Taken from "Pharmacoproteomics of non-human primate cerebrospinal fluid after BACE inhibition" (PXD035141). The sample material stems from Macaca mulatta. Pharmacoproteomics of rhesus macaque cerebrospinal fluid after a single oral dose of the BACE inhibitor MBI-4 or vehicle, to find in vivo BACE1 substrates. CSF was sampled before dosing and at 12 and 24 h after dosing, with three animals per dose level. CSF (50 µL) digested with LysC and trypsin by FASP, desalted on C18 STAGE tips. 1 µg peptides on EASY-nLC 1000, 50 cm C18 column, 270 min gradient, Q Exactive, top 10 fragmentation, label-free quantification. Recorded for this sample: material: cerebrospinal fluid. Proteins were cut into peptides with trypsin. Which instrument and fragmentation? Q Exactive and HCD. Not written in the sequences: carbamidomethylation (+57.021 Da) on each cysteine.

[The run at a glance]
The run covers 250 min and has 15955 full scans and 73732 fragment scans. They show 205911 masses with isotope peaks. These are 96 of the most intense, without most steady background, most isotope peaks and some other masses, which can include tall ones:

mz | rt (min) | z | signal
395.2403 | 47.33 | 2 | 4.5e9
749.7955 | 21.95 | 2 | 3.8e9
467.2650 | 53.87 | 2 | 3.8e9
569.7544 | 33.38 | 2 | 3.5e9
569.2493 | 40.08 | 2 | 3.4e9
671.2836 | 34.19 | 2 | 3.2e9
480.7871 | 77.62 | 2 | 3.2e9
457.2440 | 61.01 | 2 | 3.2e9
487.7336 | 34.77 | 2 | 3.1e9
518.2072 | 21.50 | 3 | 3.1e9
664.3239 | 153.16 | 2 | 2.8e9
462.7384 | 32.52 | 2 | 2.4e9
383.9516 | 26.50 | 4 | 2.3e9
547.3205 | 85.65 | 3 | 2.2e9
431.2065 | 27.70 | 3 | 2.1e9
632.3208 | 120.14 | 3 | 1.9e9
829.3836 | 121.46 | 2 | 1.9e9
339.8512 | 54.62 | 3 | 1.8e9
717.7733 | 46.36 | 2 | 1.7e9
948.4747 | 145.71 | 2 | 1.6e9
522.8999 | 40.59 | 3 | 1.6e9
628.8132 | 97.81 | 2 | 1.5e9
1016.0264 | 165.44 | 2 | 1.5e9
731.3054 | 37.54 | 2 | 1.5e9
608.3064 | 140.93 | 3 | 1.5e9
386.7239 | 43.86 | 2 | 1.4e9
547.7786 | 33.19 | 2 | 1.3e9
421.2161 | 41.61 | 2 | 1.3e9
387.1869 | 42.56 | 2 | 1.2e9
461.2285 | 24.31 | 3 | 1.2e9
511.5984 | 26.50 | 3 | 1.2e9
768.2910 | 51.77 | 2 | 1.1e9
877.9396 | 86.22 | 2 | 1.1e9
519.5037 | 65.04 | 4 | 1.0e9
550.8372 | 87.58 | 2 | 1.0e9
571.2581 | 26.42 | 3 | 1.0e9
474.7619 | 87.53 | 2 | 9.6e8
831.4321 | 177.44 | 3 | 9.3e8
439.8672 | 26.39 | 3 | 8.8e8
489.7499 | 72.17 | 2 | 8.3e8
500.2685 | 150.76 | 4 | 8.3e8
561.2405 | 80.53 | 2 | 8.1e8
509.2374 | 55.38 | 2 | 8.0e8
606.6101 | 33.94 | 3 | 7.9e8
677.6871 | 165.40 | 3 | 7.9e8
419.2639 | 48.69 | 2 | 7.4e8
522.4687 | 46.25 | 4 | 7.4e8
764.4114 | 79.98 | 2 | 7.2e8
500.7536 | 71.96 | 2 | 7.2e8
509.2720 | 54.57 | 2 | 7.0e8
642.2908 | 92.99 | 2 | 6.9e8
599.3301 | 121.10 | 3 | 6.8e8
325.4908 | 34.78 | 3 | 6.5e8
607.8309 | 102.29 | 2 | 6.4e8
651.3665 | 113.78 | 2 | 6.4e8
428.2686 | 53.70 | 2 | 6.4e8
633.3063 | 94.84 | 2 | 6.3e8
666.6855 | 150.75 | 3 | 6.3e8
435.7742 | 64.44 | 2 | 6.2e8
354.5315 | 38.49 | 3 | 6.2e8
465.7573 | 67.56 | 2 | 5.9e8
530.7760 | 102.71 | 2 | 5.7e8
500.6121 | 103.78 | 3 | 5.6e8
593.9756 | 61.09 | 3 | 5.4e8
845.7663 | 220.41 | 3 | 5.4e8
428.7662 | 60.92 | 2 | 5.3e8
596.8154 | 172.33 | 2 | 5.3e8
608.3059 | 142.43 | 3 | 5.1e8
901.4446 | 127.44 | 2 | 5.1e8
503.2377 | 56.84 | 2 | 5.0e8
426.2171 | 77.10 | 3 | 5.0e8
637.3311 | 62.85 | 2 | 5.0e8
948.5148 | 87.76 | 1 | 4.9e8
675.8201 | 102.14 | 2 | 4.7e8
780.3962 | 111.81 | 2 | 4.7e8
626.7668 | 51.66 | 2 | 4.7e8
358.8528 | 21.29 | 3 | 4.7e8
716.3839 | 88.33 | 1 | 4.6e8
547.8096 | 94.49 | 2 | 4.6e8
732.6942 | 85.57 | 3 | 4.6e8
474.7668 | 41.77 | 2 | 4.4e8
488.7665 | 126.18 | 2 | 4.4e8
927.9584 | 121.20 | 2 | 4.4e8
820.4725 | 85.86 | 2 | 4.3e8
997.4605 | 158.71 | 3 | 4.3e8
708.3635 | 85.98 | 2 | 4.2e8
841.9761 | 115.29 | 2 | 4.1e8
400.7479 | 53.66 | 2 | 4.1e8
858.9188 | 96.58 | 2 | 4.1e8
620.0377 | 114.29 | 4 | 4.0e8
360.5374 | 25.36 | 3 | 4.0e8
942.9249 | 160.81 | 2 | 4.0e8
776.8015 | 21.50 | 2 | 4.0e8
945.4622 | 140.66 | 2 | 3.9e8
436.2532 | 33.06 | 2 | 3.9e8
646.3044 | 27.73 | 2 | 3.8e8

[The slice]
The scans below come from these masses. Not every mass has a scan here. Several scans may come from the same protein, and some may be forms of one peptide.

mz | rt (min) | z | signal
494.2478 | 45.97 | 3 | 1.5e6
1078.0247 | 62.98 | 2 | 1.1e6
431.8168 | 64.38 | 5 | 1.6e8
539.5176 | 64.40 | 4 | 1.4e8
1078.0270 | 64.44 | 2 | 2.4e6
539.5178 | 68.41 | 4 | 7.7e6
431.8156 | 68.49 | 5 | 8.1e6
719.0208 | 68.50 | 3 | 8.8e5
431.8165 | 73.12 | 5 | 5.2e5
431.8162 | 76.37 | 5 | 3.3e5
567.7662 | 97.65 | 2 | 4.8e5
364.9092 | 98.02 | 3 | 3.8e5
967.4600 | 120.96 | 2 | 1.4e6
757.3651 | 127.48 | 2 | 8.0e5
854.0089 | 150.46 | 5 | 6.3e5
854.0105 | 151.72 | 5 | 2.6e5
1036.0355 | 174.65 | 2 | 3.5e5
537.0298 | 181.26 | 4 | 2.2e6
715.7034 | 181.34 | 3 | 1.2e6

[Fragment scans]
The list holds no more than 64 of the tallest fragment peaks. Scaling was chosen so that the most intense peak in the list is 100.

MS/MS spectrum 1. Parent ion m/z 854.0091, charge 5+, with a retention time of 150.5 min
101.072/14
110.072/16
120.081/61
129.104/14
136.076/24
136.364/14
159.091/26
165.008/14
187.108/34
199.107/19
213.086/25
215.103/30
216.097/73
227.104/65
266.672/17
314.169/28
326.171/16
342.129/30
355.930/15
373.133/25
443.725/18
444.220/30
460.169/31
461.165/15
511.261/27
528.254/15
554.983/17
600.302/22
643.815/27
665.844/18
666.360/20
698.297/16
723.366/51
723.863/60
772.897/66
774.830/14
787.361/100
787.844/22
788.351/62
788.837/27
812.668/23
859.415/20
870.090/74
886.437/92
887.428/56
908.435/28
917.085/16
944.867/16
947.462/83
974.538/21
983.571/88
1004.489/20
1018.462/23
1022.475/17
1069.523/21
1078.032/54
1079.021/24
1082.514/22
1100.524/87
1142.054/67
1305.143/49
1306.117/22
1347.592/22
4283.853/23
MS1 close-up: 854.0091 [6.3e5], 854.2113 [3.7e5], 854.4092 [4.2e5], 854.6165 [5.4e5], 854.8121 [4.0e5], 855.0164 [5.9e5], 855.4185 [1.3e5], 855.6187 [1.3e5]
Call: TPEVTCVVVDVSQEDPEVQFNWYVDGAEVHHAQTKPR [0.90]
Source protein: IGHG3*07 (IGHG3, A0AA48P8J1)
Identified fragments: [(974.538, "y(8)"), (665.844, "y(12)++"), (723.366, "y(13)++ +D"), (772.897, "y(14)++ +V"), (947.462, "y(16)++ +WY"), (1004.489, "y(17)++ +N"), (1078.032, "y(18)++ +F"), (1142.054, "y(19)++ +Q"), (870.090, "y(22)+++ +PEV"), (908.435, "y(23)+++ +D"), (199.107, "b(2) +TP"), (787.361, "b(7)"), (886.437, "b(8) +V"), (1100.524, "b(10) +VD"), (1069.523, "y(18)-NH3++"), (1082.514, "b(10)-H2O"), (187.108, "VS internal"), (213.086, "DP internal"), (215.103, "VD internal"), (216.097, "SQ internal"), (227.104, "PE internal"), (314.169, "VVD internal"), (326.171, "PEV internal"), (342.129, "EDP internal"), (373.133, "QED internal"), (460.169, "SQED internal"), (101.072, "imm. Q"), (110.072, "imm. H"), (120.081, "imm. F"), (136.076, "imm. Y"), (159.091, "imm. W"), (723.863, "y(13)++ isotope")]

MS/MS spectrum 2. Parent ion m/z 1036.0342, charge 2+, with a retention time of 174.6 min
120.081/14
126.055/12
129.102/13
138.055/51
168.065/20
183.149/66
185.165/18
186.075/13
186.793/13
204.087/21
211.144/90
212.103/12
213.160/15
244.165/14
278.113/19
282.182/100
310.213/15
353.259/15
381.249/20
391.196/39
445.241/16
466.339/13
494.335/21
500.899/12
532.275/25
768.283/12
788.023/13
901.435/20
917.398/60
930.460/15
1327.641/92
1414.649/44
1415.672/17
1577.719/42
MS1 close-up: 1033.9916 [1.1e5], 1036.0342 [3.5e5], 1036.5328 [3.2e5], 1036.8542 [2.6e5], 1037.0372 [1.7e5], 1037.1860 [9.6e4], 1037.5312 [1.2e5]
Call: VLPLAYSPETVSFYEDLK [0.90]
Source protein: Multiple inositol polyphosphate phosphatase 1 (PAPSS2, F6SM78)
Identified fragments: [(901.435, "y(7)"), (1327.641, "y(11)"), (1577.719, "y(13) +YS"), (213.160, "b(2) +VL"), (310.213, "b(3) +P"), (494.335, "b(5) +LA"), (129.102, "y(1)-H2O"), (185.165, "a(2)"), (466.339, "a(5)"), (282.182, "PLA internal"), (445.241, "PLAY internal"), (532.275, "PLAYS internal"), (120.081, "imm. F")]

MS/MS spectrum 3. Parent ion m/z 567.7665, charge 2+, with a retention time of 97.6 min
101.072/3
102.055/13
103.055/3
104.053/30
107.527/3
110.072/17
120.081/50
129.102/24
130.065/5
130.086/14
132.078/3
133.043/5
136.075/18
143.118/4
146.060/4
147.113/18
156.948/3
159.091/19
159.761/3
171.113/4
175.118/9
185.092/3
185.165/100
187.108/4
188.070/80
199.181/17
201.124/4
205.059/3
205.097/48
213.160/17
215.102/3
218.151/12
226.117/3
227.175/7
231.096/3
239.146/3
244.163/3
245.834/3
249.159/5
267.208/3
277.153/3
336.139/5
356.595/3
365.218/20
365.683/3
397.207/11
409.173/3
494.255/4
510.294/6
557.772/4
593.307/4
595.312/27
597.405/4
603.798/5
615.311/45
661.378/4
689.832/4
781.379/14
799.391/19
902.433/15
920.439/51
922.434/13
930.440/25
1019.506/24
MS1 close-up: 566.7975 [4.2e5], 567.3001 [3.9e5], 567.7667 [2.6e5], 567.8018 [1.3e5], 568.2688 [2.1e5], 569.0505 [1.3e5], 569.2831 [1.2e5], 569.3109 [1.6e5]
Call: TRLEDPSMW [0.45]
Source protein: Pro-neuropeptide Y (NPY, Q9XSW6), if the peptide is right
Identified fragments: [(205.097, "y(1) +W"), (336.139, "y(2) +M"), (615.311, "b(5)"), (799.391, "b(7) +PS"), (930.440, "b(8) +M"), (781.379, "b(7)-H2O"), (102.055, "imm. E"), (104.053, "imm. M"), (159.091, "imm. W")]

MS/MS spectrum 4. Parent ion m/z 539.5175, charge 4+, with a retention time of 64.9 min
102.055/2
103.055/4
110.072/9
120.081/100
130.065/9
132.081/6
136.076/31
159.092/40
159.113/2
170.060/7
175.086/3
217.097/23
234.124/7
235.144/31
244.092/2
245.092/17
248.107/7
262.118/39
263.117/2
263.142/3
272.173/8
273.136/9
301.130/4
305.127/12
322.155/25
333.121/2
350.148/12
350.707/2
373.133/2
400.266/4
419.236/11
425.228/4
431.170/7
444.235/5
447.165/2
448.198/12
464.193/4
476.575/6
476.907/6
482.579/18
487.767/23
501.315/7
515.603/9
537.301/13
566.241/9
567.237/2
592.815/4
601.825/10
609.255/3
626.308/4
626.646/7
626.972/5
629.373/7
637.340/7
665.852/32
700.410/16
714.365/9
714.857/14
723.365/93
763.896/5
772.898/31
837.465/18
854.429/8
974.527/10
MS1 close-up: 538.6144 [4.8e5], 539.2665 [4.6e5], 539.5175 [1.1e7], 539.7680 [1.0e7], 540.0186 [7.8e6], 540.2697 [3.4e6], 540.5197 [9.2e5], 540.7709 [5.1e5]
Compared with scan 1, this peptide measures about 2110.97 Da lighter. Shared peaks include that scan's y(8), y(12)++, y(13)++ and y(14)++.
Call: FNWYVDGAEVHHAQTKPR [0.99]
Source protein: IGHG3*07 (IGHG3, A0AA48P8J1)
Identified fragments: [(272.173, "y(2) +PR"), (400.266, "y(3) +K"), (501.315, "y(4) +T"), (629.373, "y(5) +Q"), (700.410, "y(6) +A"), (350.707, "y(6)++"), (837.465, "y(7) +H"), (419.236, "y(7)++"), (974.527, "y(8) +H"), (487.767, "y(8)++"), (537.301, "y(9)++ +V"), (601.825, "y(10)++ +E"), (637.340, "y(11)++ +A"), (425.228, "y(11)+++"), (665.852, "y(12)++ +G"), (444.235, "y(12)+++"), (723.365, "y(13)++ +D"), (482.579, "y(13)+++"), (772.898, "y(14)++ +V"), (515.603, "y(14)+++"), (854.429, "y(15)++ +Y"), (262.118, "b(2) +FN"), (448.198, "b(3) +W"), (592.815, "y(10)-H2O++"), (714.365, "y(13)-H2O++"), (714.857, "y(13)-NH3++"), (763.896, "y(14)-H2O++"), (245.092, "b(2)-NH3"), (431.170, "b(3)-NH3"), (234.124, "a(2)"), (244.092, "DGA internal"), (273.136, "NW-CO internal"), (301.130, "NW internal"), (322.155, "WY-CO internal"), (350.148, "WY internal"), (373.133, "DGAE internal"), (464.193, "NWY internal"), (102.055, "imm. E"), (110.072, "imm. H"), (120.081, "imm. F"), (136.076, "imm. Y"), (159.092, "imm. W")]

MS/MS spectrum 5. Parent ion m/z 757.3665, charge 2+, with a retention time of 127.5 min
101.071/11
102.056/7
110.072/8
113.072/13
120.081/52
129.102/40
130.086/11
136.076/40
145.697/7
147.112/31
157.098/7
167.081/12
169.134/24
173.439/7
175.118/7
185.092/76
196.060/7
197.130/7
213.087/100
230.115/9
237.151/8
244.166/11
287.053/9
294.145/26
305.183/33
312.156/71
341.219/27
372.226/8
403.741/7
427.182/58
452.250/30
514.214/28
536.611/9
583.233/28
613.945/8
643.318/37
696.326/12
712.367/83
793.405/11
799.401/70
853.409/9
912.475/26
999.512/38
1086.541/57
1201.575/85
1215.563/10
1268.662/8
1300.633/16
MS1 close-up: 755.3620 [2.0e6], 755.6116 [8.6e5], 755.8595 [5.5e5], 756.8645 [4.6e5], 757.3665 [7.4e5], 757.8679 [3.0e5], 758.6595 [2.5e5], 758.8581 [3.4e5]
Call: DPVDSSLSPYFGTK at M+1 [0.99]
Source protein: Multiple inositol polyphosphate phosphatase 1 (PAPSS2, F6SM78)
Identified fragments: [(147.112, "y(1) +K"), (305.183, "y(3) +GT"), (452.250, "y(4) +F"), (712.367, "y(6) +PY"), (799.401, "y(7) +S"), (912.475, "y(8) +L"), (999.512, "y(9) +S"), (1086.541, "y(10) +S"), (1201.575, "y(11) +D"), (1300.633, "y(12) +V"), (213.087, "b(2) +DP"), (312.156, "b(3) +V"), (427.182, "b(4) +D"), (514.214, "b(5) +S"), (129.102, "y(1)-H2O"), (130.086, "y(1)-NH3"), (294.145, "b(3)-H2O"), (583.233, "b(6)-H2O"), (696.326, "b(7)-H2O"), (185.092, "a(2)"), (169.134, "PV-CO internal"), (197.130, "PV internal"), (120.081, "imm. F"), (136.076, "imm. Y")]

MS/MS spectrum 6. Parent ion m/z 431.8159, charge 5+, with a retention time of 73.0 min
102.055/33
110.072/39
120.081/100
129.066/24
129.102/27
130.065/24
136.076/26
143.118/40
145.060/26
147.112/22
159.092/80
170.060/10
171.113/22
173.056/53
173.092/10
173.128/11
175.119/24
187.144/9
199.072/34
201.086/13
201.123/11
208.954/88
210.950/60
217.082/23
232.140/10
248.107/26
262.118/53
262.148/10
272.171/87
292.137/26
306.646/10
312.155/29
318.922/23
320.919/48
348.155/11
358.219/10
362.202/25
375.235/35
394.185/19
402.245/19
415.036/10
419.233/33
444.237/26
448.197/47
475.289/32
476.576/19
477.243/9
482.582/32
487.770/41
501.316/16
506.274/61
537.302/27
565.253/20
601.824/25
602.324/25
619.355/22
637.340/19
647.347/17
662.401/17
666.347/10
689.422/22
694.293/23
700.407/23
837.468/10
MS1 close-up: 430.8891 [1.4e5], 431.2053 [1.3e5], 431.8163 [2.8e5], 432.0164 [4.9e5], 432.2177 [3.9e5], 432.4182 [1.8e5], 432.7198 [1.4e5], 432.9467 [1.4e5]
The same neutral mass as scan 4, in a different charge state, but 8 min later. Recurring here: scan 4's y(7), y(7)++, y(8)++, y(9)++, y(10)++, y(11)++, y(12)+++ and y(13)+++.
Call: FNWYVDGAEVHHAQTKPR [0.95]; FNWYVNGAEVHHAQTKPR at M+1 [0.05]
Different peptides fit this precursor.
Source protein: IGHG3*07 (IGHG3, A0AA48P8J1)
Identified fragments for the first candidate: [(175.119, "y(1) +R"), (272.171, "y(2) +P"), (501.316, "y(4) +TK"), (700.407, "y(6) +AQ"), (837.468, "y(7) +H"), (419.233, "y(7)++"), (487.770, "y(8)++ +H"), (537.302, "y(9)++ +V"), (601.824, "y(10)++ +E"), (637.340, "y(11)++ +A"), (444.237, "y(12)+++ +G"), (482.582, "y(13)+++ +D"), (262.118, "b(2) +FN"), (448.197, "b(3) +W"), (102.055, "imm. E"), (110.072, "imm. H"), (120.081, "imm. F"), (136.076, "imm. Y"), (159.092, "imm. W"), (602.324, "y(10)++ isotope")]

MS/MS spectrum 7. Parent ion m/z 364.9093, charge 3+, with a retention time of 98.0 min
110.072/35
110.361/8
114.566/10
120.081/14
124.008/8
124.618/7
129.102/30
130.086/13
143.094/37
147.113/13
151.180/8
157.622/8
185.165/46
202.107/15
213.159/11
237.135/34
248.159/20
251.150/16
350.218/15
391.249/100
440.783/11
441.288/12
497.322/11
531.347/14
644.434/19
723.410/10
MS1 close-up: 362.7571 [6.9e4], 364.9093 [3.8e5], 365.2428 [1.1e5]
Call: VLVHLGLLTK [0.99]
Source protein: alpha-1,6-mannosyl-glycoprotein 6-beta-N-acetylglucosaminyltransferase (MGAT5, G7NB12)
Identified fragments: [(147.113, "y(1) +K"), (248.159, "y(2) +T"), (531.347, "y(5) +GLL"), (644.434, "y(6) +L"), (391.249, "y(7)++ +H"), (440.783, "y(8)++ +V"), (497.322, "y(9)++ +L"), (213.159, "b(2) +VL"), (129.102, "y(1)-H2O"), (130.086, "y(1)-NH3"), (185.165, "a(2)"), (237.135, "VH internal"), (251.150, "HL internal"), (350.218, "LVH internal"), (110.072, "imm. H"), (441.288, "y(8)++ isotope")]

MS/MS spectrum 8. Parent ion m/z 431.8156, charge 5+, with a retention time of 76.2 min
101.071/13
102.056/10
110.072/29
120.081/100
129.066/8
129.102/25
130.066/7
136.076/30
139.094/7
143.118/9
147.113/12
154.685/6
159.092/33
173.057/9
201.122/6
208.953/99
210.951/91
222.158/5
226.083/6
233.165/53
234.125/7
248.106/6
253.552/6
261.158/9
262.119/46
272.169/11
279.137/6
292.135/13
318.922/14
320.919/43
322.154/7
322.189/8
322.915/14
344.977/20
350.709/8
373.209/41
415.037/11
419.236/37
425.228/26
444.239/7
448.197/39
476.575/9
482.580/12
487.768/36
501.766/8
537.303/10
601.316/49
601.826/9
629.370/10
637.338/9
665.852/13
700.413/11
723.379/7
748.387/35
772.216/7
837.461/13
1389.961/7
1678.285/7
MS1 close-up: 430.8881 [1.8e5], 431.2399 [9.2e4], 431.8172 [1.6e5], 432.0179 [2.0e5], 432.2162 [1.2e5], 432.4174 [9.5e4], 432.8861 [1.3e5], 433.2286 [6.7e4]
The same neutral mass as scan 4, at another charge, but 11 min later. The peaks in common include scan 4's y(9)++, y(10)++, y(11)++, y(11)+++, y(12)++, y(12)+++, y(13)++ and y(13)+++.
Call: FNWYVDGAEVHHAQTKPR [0.98]
Source protein: IGHG3*07 (IGHG3, A0AA48P8J1)
Identified fragments: [(272.169, "y(2) +PR"), (629.370, "y(5) +QTK"), (700.413, "y(6) +A"), (350.709, "y(6)++"), (837.461, "y(7) +H"), (419.236, "y(7)++"), (487.768, "y(8)++ +H"), (537.303, "y(9)++ +V"), (601.826, "y(10)++ +E"), (637.338, "y(11)++ +A"), (425.228, "y(11)+++"), (665.852, "y(12)++ +G"), (444.239, "y(12)+++"), (723.379, "y(13)++ +D"), (482.580, "y(13)+++"), (262.119, "b(2) +FN"), (448.197, "b(3) +W"), (234.125, "a(2)"), (129.066, "GA internal"), (173.057, "DG internal"), (101.071, "imm. Q"), (102.056, "imm. E"), (110.072, "imm. H"), (120.081, "imm. F"), (136.076, "imm. Y"), (159.092, "imm. W")]

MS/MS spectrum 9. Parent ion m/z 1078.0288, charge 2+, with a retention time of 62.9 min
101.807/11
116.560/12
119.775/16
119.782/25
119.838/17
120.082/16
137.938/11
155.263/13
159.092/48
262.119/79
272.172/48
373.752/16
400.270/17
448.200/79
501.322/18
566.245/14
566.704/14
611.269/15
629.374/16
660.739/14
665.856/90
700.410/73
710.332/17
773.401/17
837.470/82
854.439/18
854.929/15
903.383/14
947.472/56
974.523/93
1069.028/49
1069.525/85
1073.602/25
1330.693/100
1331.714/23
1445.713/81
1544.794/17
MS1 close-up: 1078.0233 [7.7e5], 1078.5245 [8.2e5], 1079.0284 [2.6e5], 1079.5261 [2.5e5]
The same neutral mass as scan 6, in a different charge state, but 10 min earlier. The peaks in common include that scan's b(2), b(3), y(2), y(4), y(6) and y(7).
Call: FNWYVDGAEVHHAQTKPR [0.99]
Source protein: IGHG3*07 (IGHG3, A0AA48P8J1)
Identified fragments: [(272.172, "y(2) +PR"), (400.270, "y(3) +K"), (501.322, "y(4) +T"), (629.374, "y(5) +Q"), (700.410, "y(6) +A"), (837.470, "y(7) +H"), (974.523, "y(8) +H"), (1073.602, "y(9) +V"), (1330.693, "y(12) +GAE"), (665.856, "y(12)++"), (1445.713, "y(13) +D"), (1544.794, "y(14) +V"), (854.439, "y(15)++ +Y"), (947.472, "y(16)++ +W"), (262.119, "b(2) +FN"), (448.200, "b(3) +W"), (611.269, "b(4) +Y"), (710.332, "b(5) +V"), (1069.028, "precursor-H2O++"), (1069.525, "precursor-NH3++"), (120.082, "imm. F"), (159.092, "imm. W")]

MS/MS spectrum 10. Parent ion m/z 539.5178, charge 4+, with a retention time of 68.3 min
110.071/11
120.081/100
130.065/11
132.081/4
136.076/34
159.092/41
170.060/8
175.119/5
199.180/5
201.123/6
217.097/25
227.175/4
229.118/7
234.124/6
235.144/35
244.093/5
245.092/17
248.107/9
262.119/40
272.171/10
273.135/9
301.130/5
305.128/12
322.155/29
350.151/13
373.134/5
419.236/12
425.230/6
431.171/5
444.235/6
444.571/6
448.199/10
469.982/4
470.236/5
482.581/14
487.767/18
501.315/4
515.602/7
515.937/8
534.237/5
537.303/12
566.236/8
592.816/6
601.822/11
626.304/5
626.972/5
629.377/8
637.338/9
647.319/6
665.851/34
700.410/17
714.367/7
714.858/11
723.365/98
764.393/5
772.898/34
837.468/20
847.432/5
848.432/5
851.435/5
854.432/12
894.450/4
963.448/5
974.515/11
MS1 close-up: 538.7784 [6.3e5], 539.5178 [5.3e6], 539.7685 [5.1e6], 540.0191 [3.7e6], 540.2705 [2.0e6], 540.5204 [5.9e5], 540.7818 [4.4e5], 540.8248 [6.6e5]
Same neutral mass as scan 8, in a different charge state, but 8 min earlier. The peaks in common include that scan's y(9)++, y(10)++, y(11)++, y(11)+++, y(12)++, y(12)+++, y(13)++ and y(13)+++.
Call: FNWYVDGAEVHHAQTKPR [0.99]
Source protein: IGHG3*07 (IGHG3, A0AA48P8J1)
Identified fragments: [(175.119, "y(1) +R"), (272.171, "y(2) +P"), (501.315, "y(4) +TK"), (629.377, "y(5) +Q"), (700.410, "y(6) +A"), (837.468, "y(7) +H"), (419.236, "y(7)++"), (487.767, "y(8)++ +H"), (537.303, "y(9)++ +V"), (601.822, "y(10)++ +E"), (637.338, "y(11)++ +A"), (425.230, "y(11)+++"), (665.851, "y(12)++ +G"), (444.235, "y(12)+++"), (723.365, "y(13)++ +D"), (482.581, "y(13)+++"), (772.898, "y(14)++ +V"), (515.602, "y(14)+++"), (854.432, "y(15)++ +Y"), (262.119, "b(2) +FN"), (448.199, "b(3) +W"), (592.816, "y(10)-H2O++"), (714.367, "y(13)-H2O++"), (714.858, "y(13)-NH3++"), (764.393, "y(14)-NH3++"), (245.092, "b(2)-NH3"), (431.171, "b(3)-NH3"), (234.124, "a(2)"), (201.123, "EV-CO internal"), (229.118, "EV internal"), (244.093, "DGA internal"), (273.135, "NW-CO internal"), (301.130, "NW internal"), (322.155, "WY-CO internal"), (350.151, "WY internal"), (373.134, "DGAE internal"), (110.071, "imm. H"), (120.081, "imm. F"), (136.076, "imm. Y"), (159.092, "imm. W"), (444.571, "y(12)+++ isotope"), (515.937, "y(14)+++ isotope")]

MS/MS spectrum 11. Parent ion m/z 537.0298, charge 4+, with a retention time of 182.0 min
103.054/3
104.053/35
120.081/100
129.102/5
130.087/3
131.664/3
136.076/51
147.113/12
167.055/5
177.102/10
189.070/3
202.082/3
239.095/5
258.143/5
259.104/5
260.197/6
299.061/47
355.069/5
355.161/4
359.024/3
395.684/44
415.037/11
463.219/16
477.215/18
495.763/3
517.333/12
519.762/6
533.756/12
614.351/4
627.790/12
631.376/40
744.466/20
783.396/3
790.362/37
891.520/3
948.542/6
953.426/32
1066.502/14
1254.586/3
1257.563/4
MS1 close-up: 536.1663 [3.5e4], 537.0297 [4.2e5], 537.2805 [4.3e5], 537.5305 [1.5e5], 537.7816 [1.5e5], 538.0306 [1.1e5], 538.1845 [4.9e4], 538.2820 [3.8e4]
Call: RHFFSDYLMGFINSGILK [0.99]
Source protein: Lymphocyte antigen 6H (LY6H, A0A1D5RE30)
Identified fragments: [(147.113, "y(1) +K"), (260.197, "y(2) +L"), (517.333, "y(5) +SGI"), (631.376, "y(6) +N"), (744.466, "y(7) +I"), (891.520, "y(8) +F"), (948.542, "y(9) +G"), (790.362, "b(6)"), (395.684, "b(6)++"), (953.426, "b(7) +Y"), (477.215, "b(7)++"), (1066.502, "b(8) +L"), (533.756, "b(8)++"), (1254.586, "b(10) +MG"), (627.790, "b(10)++"), (129.102, "y(1)-H2O"), (130.087, "y(1)-NH3"), (614.351, "y(6)-NH3"), (189.070, "MG internal"), (202.082, "NS internal"), (258.143, "SGI internal"), (259.104, "NSG internal"), (104.053, "imm. M"), (120.081, "imm. F"), (136.076, "imm. Y")]

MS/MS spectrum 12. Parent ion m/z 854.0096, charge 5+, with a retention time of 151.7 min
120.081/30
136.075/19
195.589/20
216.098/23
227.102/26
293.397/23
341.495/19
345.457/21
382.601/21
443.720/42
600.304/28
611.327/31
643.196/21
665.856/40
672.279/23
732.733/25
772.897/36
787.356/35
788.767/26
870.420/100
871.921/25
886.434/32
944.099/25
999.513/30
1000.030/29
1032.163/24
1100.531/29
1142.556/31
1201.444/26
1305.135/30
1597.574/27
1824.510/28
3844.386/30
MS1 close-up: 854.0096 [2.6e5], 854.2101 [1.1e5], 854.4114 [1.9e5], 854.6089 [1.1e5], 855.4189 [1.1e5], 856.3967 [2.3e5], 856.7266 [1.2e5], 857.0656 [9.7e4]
The same precursor as scan 1. The peaks in common include that scan's b(7), b(8), b(10), y(12)++ and y(14)++.
Call: TPEVTCVVVDVSQEDPEVQFNWYVDGAEVHHAQTKPR [0.60]
Source protein: IGHG3*07 (IGHG3, A0AA48P8J1), if the peptide is right
Identified fragments: [(665.856, "y(12)++"), (772.897, "y(14)++ +VD"), (787.356, "b(7)"), (886.434, "b(8) +V"), (1100.531, "b(10) +VD"), (120.081, "imm. F"), (136.075, "imm. Y")]

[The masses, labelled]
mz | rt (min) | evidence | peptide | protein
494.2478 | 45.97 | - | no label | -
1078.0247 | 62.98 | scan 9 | FNWYVDGAEVHHAQTKPR | IGHG3
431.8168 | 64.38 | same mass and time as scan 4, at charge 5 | FNWYVDGAEVHHAQTKPR | IGHG3
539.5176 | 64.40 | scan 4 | FNWYVDGAEVHHAQTKPR | IGHG3
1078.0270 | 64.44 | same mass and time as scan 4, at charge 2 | FNWYVDGAEVHHAQTKPR | IGHG3
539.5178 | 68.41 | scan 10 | FNWYVDGAEVHHAQTKPR | IGHG3
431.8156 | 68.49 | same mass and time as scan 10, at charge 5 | FNWYVDGAEVHHAQTKPR | IGHG3
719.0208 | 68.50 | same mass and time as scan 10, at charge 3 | FNWYVDGAEVHHAQTKPR | IGHG3
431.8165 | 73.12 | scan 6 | FNWYVDGAEVHHAQTKPR | IGHG3
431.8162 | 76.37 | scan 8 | FNWYVDGAEVHHAQTKPR | IGHG3
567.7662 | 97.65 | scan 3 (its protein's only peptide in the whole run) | TRLEDPSMW (only a guess) | NPY, if the peptide is right (rests on one peptide)
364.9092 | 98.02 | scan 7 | VLVHLGLLTK | MGAT5
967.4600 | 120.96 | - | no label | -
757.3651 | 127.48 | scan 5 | DPVDSSLSPYFGTK at M+1 | PAPSS2
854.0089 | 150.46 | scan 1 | TPEVTCVVVDVSQEDPEVQFNWYVDGAEVHHAQTKPR | IGHG3
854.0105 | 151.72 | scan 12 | TPEVTCVVVDVSQEDPEVQFNWYVDGAEVHHAQTKPR (uncertain) | IGHG3, if the peptide is right
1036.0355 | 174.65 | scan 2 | VLPLAYSPETVSFYEDLK | PAPSS2
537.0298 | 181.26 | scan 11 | RHFFSDYLMGFINSGILK | LY6H
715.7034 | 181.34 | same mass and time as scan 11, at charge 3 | RHFFSDYLMGFINSGILK | LY6H

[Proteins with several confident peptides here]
- Scans 1, 4, 6, 8, 9 and 10: 2 peptides of IGHG3*07 (IGHG3, A0AA48P8J1). These scans cover residues 140-176 of its 331 residues. Scan 12 may belong here too.
- Scans 2 and 5: 2 peptides of Multiple inositol polyphosphate phosphatase 1 (PAPSS2, F6SM78). These scans cover residues 37-50 and 480-497 of its 525 residues.